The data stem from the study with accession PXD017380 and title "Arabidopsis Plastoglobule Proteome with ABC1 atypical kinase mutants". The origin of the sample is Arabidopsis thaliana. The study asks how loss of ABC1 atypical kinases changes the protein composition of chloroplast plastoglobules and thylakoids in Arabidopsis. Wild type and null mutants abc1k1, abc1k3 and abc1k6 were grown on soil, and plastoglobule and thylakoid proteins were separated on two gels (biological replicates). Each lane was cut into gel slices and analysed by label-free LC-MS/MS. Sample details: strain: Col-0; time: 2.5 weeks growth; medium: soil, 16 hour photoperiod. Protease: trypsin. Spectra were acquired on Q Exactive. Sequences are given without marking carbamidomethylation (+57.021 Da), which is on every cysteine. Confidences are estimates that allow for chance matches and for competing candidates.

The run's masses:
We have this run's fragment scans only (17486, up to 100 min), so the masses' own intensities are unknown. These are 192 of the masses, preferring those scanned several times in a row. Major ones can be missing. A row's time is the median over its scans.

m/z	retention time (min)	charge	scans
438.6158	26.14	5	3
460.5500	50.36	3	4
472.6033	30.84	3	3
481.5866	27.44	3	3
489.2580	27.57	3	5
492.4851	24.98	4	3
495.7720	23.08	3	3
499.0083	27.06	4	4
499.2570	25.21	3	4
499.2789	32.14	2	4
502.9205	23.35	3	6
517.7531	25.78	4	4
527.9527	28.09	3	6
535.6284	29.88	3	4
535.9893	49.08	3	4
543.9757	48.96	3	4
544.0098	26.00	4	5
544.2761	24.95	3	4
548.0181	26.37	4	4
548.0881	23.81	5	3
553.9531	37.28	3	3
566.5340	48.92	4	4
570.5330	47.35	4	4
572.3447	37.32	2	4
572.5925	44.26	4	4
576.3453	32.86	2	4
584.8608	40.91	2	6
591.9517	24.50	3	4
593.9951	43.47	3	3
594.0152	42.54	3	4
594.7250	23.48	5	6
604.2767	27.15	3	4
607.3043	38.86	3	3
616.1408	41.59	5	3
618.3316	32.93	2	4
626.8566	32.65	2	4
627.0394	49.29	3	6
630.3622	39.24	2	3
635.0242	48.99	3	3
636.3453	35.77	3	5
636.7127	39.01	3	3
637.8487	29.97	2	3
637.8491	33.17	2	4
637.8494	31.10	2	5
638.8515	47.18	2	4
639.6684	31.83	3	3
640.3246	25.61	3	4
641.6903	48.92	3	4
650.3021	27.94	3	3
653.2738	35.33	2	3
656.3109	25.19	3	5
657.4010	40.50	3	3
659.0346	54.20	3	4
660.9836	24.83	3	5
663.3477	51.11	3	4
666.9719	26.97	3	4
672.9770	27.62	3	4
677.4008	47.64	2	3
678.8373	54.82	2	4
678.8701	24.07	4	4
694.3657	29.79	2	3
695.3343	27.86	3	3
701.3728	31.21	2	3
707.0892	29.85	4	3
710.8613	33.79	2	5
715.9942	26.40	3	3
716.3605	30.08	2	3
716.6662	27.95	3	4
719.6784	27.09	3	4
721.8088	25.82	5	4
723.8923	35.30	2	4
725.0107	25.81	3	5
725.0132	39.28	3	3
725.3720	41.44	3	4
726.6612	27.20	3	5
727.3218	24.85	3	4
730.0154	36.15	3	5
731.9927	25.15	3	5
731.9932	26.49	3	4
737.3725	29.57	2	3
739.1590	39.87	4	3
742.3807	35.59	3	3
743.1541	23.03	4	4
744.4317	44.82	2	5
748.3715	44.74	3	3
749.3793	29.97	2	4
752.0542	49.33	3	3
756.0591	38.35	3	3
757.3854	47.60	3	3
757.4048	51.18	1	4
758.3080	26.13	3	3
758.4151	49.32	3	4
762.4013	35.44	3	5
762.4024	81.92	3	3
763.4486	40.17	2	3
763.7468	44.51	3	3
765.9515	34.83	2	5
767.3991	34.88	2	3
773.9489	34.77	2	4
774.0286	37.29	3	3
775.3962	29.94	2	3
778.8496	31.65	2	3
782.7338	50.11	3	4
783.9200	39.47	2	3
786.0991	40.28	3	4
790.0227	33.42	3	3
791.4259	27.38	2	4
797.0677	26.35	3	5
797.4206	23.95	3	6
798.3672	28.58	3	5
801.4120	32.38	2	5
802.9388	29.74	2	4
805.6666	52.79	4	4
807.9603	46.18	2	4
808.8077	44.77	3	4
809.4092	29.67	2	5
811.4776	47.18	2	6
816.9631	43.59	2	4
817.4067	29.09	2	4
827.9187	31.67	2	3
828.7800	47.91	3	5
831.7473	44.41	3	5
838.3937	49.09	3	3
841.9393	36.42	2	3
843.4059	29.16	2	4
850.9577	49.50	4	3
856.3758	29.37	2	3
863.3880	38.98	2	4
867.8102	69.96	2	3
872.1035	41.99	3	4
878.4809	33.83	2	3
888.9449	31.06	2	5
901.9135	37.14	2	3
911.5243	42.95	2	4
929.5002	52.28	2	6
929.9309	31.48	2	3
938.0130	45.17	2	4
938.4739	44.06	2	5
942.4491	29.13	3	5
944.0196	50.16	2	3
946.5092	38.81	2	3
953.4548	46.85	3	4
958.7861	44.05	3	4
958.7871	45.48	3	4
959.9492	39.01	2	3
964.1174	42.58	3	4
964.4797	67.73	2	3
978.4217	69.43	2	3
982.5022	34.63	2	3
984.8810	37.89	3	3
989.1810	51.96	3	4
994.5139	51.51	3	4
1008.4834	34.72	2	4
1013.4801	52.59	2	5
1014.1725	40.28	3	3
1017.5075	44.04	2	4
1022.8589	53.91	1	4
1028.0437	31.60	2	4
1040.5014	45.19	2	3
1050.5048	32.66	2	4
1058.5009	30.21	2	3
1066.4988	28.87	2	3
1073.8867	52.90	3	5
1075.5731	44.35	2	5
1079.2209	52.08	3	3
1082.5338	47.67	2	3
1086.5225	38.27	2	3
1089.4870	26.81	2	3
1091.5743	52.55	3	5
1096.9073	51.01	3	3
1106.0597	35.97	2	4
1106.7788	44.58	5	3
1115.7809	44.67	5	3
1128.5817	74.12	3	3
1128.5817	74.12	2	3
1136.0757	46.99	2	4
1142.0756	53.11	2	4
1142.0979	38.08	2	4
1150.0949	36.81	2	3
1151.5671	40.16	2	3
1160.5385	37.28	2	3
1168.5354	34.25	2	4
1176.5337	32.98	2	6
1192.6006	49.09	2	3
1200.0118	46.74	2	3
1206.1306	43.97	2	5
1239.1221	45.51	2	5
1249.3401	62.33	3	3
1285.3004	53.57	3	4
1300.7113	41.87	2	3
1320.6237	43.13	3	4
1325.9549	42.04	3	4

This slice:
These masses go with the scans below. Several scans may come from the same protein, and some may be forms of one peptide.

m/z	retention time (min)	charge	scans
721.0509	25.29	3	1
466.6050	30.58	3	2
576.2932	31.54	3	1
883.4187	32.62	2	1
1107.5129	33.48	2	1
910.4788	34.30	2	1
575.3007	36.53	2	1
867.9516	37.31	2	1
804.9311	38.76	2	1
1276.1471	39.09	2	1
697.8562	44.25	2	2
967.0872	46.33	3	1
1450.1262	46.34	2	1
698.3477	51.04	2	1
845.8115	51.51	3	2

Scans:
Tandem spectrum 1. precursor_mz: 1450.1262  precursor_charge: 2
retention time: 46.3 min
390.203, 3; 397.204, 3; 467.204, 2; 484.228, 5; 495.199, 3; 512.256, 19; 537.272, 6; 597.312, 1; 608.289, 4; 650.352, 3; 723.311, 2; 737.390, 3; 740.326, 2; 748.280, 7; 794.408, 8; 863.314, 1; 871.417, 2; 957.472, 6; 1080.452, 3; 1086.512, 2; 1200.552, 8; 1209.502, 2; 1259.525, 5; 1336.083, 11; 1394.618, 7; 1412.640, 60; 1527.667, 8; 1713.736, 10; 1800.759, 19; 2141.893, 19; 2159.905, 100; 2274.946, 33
Best match: NNPWLDPFDSGEDPDNEYGSLFADGK [99%]
Peak annotations:
390.20	y4
495.20	b4-NH3
512.26	PWLD internal
537.27	y5
608.29	b5-NH3
650.35	y6
723.31	b6-NH3
737.39	y7
794.41	y8
957.47	y9
1080.45	y20^2
1086.51	y10
1200.55	y11
1336.08	y24^2
1394.62	y13-H2O
1412.64	y13
1527.67	y14
1713.74	y16
1800.76	y17
2141.89	y20-H2O
2159.91	y20
2274.95	y21

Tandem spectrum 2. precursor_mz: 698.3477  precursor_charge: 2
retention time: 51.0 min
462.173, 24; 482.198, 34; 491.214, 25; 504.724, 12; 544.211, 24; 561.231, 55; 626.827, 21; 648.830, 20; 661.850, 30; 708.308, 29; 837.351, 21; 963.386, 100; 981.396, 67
Best match: N(deam)AM(ox)QVFEGSLALV [75%]
Peak annotations:
462.17	b4
544.21	b5-NH3
561.23	b5
708.31	b6
837.35	b7
963.39	b9-H2O
981.40	b9

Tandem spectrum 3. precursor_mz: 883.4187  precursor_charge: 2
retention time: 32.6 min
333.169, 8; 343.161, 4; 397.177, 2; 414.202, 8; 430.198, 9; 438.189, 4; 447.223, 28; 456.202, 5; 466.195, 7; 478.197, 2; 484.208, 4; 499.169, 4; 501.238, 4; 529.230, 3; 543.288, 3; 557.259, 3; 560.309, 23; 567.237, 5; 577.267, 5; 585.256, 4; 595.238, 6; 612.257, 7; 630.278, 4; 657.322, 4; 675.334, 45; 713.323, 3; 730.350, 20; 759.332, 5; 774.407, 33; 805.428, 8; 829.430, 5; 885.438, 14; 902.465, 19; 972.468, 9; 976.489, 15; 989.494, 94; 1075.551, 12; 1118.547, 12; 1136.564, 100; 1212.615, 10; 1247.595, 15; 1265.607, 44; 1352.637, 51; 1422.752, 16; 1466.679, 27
Best match: LGENSEFSQVDINDAK [99%]
Peak annotations:
343.16	QVD internal
397.18	b4-NH3
414.20	b4
430.20	y4-NH3
447.22	y4
478.20	NSEF internal
484.21	b5-NH3
501.24	b5
543.29	y5-NH3
560.31	y5
612.26	b6-H2O
630.28	b6
657.32	y6-H2O
675.33	y6
759.33	b7-H2O
774.41	y7
885.44	y8-NH3
902.47	y8
972.47	y9-NH3
989.49	y9
1118.55	y10-H2O
1136.56	y10
1247.60	y11-H2O
1265.61	y11
1352.64	y12
1466.68	y13

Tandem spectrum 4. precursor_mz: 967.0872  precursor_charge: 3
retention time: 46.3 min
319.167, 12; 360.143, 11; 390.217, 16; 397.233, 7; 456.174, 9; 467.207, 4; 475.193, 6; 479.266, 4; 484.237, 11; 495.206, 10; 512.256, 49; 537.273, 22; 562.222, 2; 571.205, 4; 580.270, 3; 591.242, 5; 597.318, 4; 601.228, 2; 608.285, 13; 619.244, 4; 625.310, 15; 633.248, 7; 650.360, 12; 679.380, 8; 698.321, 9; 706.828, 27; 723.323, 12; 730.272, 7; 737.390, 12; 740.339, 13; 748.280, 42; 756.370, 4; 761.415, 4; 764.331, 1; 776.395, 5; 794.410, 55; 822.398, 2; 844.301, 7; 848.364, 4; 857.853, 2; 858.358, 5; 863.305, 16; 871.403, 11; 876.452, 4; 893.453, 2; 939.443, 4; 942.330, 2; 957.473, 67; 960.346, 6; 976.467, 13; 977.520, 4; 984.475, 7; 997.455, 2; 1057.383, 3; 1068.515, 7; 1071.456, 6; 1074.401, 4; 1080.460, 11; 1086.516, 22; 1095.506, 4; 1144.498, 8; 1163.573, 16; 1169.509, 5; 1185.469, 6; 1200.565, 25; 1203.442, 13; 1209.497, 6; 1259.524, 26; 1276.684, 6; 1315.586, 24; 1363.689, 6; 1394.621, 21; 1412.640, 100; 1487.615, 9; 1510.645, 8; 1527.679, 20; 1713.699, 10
The same neutral mass as scan 1, at another charge and at about the same time. Shared peaks include scan 1's y8, y9, y10, y11, y13, y14, y16 and y20^2.
Best match: NNPWLDPFDSGEDPDNEYGSLFADGK [99%]
Peak annotations:
319.17	y3
456.17	PDNE internal
495.21	b4-NH3
512.26	PWLD internal
537.27	y5
597.32	a5
608.29	b5-NH3
619.24	PDNEY internal
625.31	b5
650.36	y6
698.32	y13-NH3^2
706.83	y13^2
723.32	b6-NH3
737.39	y7
740.34	b6
764.33	y14^2
776.40	y8-H2O
794.41	y8
848.36	y16-H2O^2
939.44	y9-H2O
957.47	y9
984.48	b8
1068.52	y10-H2O
1071.46	y20-H2O^2
1080.46	y20^2
1086.52	y10
1169.51	b10-NH3
1200.57	y11
1315.59	y12
1394.62	y13-H2O
1412.64	y13
1487.62	b13
1510.65	y14-NH3
1527.68	y14
1713.70	y16

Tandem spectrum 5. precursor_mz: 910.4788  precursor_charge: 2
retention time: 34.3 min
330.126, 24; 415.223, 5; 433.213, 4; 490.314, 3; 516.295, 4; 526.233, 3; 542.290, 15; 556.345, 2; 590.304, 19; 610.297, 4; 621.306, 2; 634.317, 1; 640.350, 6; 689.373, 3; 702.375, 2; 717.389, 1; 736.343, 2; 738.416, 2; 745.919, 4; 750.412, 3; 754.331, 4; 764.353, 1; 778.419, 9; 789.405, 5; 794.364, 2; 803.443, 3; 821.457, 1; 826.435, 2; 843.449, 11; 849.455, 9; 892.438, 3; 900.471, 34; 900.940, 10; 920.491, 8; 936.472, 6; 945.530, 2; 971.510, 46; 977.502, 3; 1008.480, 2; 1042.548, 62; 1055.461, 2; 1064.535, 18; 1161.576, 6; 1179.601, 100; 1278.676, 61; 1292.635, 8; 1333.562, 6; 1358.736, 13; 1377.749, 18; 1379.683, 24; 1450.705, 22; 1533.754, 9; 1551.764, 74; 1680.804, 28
Best match: DVDLVVHAAGPFQQAPR [99%]
Peak annotations:
330.13	b3
542.29	b5
590.30	y11^2
689.37	y13^2
745.92	y14^2
778.42	b7
803.44	y15^2
821.46	a8
826.44	y7-NH3
843.45	y7
849.46	b8
900.47	y8
920.49	b9
971.51	y9
977.50	b10
1042.55	y10
1179.60	y11
1278.68	y12
1377.75	y13
Apparently also in the isolation window: HETASIDQFSWGVANR (2+), giving y5 516.30, y6 702.38, y7 789.41, y8 936.47, y9 1064.54, y12 1379.68, y13 1450.71, y14 1551.76, y15 1680.80

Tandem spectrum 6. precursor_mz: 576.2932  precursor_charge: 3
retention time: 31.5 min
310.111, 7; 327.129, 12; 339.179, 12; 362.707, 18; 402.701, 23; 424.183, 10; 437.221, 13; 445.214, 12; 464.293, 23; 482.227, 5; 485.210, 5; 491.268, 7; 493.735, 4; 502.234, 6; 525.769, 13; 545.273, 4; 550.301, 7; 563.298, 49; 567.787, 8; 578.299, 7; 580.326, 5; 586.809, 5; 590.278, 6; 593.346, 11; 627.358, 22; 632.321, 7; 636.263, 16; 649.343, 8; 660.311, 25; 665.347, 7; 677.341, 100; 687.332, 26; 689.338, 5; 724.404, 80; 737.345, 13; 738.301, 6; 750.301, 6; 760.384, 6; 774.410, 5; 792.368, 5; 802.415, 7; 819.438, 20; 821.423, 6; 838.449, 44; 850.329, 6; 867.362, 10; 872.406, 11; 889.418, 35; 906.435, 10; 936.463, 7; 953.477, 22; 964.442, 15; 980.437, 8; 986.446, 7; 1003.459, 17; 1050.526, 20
Best match: PRPPDNPDNPYGFLK [99%]
Peak annotations:
327.13	PDN internal
362.71	y6^2
424.18	PPDN internal
445.21	b8^2
464.29	y4
502.23	b9^2
525.77	y9^2
563.30	b5
578.30	PYGFL internal
627.36	y5
636.26	PPDNPD internal
649.34	a6
660.31	b6-NH3
677.34	b6
724.40	y6
737.35	y13^2
821.42	y7-NH3
838.45	y7
872.41	b8-NH3
889.42	b8
936.46	y8-NH3
953.48	y8
986.45	b9-NH3
1003.46	b9
1050.53	y9

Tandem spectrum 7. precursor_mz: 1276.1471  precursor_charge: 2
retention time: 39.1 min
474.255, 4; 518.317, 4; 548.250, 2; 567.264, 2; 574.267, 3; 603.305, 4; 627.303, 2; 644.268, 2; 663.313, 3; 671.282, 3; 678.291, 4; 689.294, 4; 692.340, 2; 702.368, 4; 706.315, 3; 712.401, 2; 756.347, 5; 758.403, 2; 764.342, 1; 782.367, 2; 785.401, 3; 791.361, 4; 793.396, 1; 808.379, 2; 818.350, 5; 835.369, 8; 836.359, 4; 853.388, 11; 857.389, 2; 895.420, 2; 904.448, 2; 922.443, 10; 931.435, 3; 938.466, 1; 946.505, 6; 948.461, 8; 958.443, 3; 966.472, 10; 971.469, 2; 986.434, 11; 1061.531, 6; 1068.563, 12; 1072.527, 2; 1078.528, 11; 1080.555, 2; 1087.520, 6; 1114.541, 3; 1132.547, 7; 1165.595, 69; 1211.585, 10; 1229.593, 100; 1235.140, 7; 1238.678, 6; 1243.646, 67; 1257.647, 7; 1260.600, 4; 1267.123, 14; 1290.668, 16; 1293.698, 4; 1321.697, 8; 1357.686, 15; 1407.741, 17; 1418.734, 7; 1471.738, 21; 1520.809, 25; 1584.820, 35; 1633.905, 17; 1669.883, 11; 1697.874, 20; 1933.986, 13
Best match: ASQGTFNFILNKPPWM(ox)VETEPK isolated at M+1 [80%]; or ASQGTFNFILNKPPW(ox)MVETEPK isolated at M+1 [15%]
The fragments leave the site open.
Peak annotations for the first candidate:
474.26	y4
574.27	b6-H2O
603.31	y5
627.30	PPWM(ox)V internal
689.29	b7-NH3
702.37	y6
706.32	b7
758.40	b14^2
835.37	b8-H2O
836.36	b8-NH3
853.39	b8
948.46	b9-H2O
966.47	b9
1061.53	b10-H2O
1114.54	y9-H2O
1132.55	y9
1165.60	y10-CH4SO
1211.59	y10-H2O
1229.59	y10
1243.65	precursor-CH4SO^2
1267.12	precursor-NH3^2
1293.70	a12
1321.70	b12
1357.69	y11
1407.74	y12-CH4SO
1418.73	b13
1471.74	y12
1520.81	y13-CH4SO
1584.82	y13
1633.91	y14-CH4SO
1697.87	y14

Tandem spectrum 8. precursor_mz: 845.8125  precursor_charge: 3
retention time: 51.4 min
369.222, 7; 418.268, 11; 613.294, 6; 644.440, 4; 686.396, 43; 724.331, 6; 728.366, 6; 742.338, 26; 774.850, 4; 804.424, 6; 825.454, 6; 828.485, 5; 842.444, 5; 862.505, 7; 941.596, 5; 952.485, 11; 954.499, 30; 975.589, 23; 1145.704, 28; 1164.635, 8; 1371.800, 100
Best match: VLPTAQSGAEPLPEGLLW(diox)LLLTGK [40%]
Peak annotations:
418.27	y4
644.44	y6
686.40	y12^2
728.37	PEGLLW(diox) internal
825.45	b9
862.51	y7
954.50	b10
975.59	y8
1145.70	y10
1164.64	b12
1371.80	y12

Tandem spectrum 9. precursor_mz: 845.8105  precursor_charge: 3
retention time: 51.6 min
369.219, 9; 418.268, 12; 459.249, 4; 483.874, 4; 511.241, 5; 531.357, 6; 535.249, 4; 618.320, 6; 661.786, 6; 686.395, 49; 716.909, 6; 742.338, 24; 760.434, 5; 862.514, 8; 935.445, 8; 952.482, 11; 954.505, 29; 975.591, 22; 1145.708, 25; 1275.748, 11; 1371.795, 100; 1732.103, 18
Best match: VLPTAQSGAEPLPEGLLW(diox)LLLTGK [40%]
Peak annotations:
418.27	y4
531.36	y5
686.40	y12^2
862.51	y7
954.51	b10
975.59	y8
1145.71	y10
1371.80	y12

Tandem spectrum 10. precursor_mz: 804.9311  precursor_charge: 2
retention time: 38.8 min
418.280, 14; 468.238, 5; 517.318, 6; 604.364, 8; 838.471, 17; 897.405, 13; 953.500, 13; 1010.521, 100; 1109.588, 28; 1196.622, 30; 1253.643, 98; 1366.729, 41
Best match: IEIGSVGDSFSVASLK [99%]
Peak annotations:
604.36	y6
838.47	y8
953.50	y9
1010.52	y10
1109.59	y11
1196.62	y12
1253.64	y13
1366.73	y14

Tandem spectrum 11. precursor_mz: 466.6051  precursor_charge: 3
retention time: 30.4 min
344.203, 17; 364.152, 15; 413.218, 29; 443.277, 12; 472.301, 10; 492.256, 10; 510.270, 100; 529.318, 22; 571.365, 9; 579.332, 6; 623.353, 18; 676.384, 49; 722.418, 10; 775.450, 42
Best match: GFKPVFVIPHEK [90%]
Peak annotations:
413.22	y3
492.26	y4-H2O
510.27	y4
529.32	b5
623.35	y5
676.38	b6
722.42	y6
775.45	b7

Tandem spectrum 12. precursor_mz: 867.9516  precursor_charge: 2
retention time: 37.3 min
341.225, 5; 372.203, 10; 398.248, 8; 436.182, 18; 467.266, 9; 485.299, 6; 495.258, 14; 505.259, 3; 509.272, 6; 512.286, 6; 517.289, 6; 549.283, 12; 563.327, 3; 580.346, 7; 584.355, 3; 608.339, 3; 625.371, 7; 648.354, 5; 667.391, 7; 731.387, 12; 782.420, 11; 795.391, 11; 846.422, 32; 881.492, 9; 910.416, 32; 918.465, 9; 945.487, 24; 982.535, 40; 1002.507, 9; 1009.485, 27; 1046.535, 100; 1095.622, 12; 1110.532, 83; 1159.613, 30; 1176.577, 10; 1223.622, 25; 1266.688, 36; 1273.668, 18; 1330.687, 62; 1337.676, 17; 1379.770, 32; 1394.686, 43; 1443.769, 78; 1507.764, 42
Best match: VQLGNITVDM(ox)VIGGM(ox)R [99%]
Peak annotations:
341.23	b3
372.20	y4-CH4SO
398.25	b4
495.26	b5-NH3
512.29	b5
549.28	y5
584.36	y6-CH4SO
608.34	b6-NH3
625.37	b6
648.35	y6
731.39	y7-CH4SO
795.39	y7
846.42	y8-CH4SO
910.42	y8
945.49	y9-CH4SO
1009.49	y9
1046.54	y10-CH4SO
1110.53	y10
1223.62	y11
1273.67	y12-CH4SO
1330.69	y13-CH4SO
1337.68	y12
1394.69	y13
1443.77	y14-CH4SO
1507.76	y14

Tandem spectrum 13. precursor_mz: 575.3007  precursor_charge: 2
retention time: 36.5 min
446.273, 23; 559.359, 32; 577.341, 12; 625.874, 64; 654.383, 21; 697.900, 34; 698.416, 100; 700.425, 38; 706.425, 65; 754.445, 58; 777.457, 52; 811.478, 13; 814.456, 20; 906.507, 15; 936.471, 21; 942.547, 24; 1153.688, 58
Best match: AGDEAFLSALR [99%]
Peak annotations:
446.27	y4
559.36	y5
706.43	y6
777.46	y7
906.51	y8

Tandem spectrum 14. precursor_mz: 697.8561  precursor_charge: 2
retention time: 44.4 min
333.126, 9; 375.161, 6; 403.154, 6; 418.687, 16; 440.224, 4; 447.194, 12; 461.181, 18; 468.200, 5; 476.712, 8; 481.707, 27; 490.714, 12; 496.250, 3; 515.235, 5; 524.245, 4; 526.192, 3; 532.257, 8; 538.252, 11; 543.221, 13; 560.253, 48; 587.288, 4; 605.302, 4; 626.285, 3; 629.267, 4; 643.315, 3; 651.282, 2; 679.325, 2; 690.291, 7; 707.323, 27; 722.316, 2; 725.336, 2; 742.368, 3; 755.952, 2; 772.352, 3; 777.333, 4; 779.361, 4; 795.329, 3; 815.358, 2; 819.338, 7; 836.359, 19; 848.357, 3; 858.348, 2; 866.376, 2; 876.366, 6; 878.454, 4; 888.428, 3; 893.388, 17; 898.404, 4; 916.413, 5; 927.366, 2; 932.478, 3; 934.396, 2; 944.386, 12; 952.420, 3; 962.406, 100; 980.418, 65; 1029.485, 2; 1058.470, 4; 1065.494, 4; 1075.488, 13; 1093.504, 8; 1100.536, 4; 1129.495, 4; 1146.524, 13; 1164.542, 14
Best match: NAM(ox)QVFEGSLALV [99%]
Peak annotations:
333.13	b3
461.18	b4
532.26	a5
543.22	b5-NH3
560.25	b5
679.33	a6
690.29	b6-NH3
707.32	b6
819.34	b7-NH3
836.36	b7
876.37	b8-NH3
893.39	b8
952.42	a9
962.41	b9-H2O
980.42	b9
1075.49	b10-H2O
1093.50	b10
1100.54	b11-CH4SO
1146.52	b11-H2O
1164.54	b11

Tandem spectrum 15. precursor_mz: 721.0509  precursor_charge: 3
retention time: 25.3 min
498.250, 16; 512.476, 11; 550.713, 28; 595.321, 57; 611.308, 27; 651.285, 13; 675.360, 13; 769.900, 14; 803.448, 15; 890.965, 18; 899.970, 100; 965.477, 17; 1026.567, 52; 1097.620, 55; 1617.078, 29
Best match: FSKPYVDQVATTTKPHVDK [90%]
Peak annotations:
595.32	y5
890.97	y16-H2O^2
899.97	y16^2
965.48	b8
1026.57	y9

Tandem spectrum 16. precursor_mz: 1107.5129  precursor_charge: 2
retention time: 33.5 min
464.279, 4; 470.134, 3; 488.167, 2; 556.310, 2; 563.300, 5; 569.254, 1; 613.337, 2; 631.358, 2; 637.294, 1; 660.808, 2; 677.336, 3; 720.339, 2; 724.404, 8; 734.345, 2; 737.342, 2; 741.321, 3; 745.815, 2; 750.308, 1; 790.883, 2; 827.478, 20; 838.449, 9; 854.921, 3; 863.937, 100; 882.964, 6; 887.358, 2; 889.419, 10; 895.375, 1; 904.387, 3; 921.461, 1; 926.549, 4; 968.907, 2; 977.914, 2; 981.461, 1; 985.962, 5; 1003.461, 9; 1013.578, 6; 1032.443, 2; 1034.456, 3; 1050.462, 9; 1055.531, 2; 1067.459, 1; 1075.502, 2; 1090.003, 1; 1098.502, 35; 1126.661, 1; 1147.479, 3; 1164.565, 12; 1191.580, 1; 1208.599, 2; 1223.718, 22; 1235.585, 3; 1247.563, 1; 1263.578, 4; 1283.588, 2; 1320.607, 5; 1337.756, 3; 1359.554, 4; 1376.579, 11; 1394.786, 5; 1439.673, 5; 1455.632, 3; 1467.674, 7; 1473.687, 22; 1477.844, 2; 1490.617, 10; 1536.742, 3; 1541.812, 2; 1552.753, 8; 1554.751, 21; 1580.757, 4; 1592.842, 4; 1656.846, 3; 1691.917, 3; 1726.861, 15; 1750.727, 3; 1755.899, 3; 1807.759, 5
Compared with scan 6, the neutral mass is about 487.15 Da heavier. Shared peaks include scan 6's y6, y7 and y13^2. Shifted by that mass, divided by the ion's charge: scan 6's b5 to 1050.46 (b9 here), b8 to 1376.58 (b12 here), b9 to 1490.62 (b13 here), b9^2 to 745.82 (b13^2 here).
Best match: QDEDPRPPDNPDNPYGFLK [99%]
Peak annotations:
464.28	y4
488.17	b4
563.30	PRPPD internal
677.34	PRPPDN internal
724.40	y6
737.34	y13^2
741.32	b6
745.82	b13^2
838.45	y7
854.92	y15-H2O^2
863.94	y15^2
895.38	b16-H2O^2
904.39	b16^2
921.46	y16^2
968.91	b17-H2O^2
977.91	b17^2
985.96	y17^2
1032.44	b9-H2O
1034.46	b18^2
1050.46	b9
1098.50	precursor-H2O^2
1147.48	b10-NH3
1164.57	y10
1359.55	b12-NH3
1376.58	b12
1473.69	y13
1490.62	b13
1726.86	y15
1750.73	b15
1807.76	b16

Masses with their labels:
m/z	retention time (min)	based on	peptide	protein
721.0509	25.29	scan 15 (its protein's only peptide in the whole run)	FSKPYVDQVATTTKPHVDK	hypothetical protein (A0A7G2F590) (rests on one peptide)
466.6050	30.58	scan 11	GFKPVFVIPHEK	PNSB1
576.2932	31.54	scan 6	PRPPDNPDNPYGFLK	PNSB1
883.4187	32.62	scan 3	LGENSEFSQVDINDAK	At1g50450/F11F12_20 (Q94BZ0)
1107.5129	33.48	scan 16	QDEDPRPPDNPDNPYGFLK	PNSB1
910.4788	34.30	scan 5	DVDLVVHAAGPFQQAPR	At1g50450/F11F12_20 (Q94BZ0)
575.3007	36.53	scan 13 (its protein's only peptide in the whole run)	AGDEAFLSALR	Methionyl-tRNA formyltransferase, mitochondrial (A0A7G2E588) (rests on one peptide)
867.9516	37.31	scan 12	VQLGNITVDM(ox)VIGGM(ox)R	CSY4
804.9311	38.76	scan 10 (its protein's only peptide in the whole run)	IEIGSVGDSFSVASLK	TIP2-2 (rests on one peptide)
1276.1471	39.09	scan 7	ASQGTFNFILNKPPWM(ox)VETEPK isolated at M+1 (site uncertain)	At1g50450/F11F12_20 (Q94BZ0)
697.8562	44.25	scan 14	NAM(ox)QVFEGSLALV	PNSB1
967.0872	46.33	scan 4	NNPWLDPFDSGEDPDNEYGSLFADGK	PNSB1
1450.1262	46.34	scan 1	NNPWLDPFDSGEDPDNEYGSLFADGK	PNSB1
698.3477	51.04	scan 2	N(deam)AM(ox)QVFEGSLALV (uncertain)	PNSB1, if the peptide is right
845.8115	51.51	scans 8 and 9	VLPTAQSGAEPLPEGLLW(diox)LLLTGK (only a guess)	CSY4, if the peptide is right

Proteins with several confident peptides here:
- Scans 1, 4, 6, 11, 14 and 16: 5 peptides of Photosynthetic NDH subunit of subcomplex B 1, chloroplastic (PNSB1, Q9S9N6). These scans cover residues 51-95, 343-354 and 449-461 of its 461 residues. Scan 2 may belong here too.
- Scans 3, 5 and 7: 3 peptides of At1g50450/F11F12_20 (At1g50450, Q94BZ0). These scans cover residues 84-99, 107-123 and 399-420 of its 428 residues.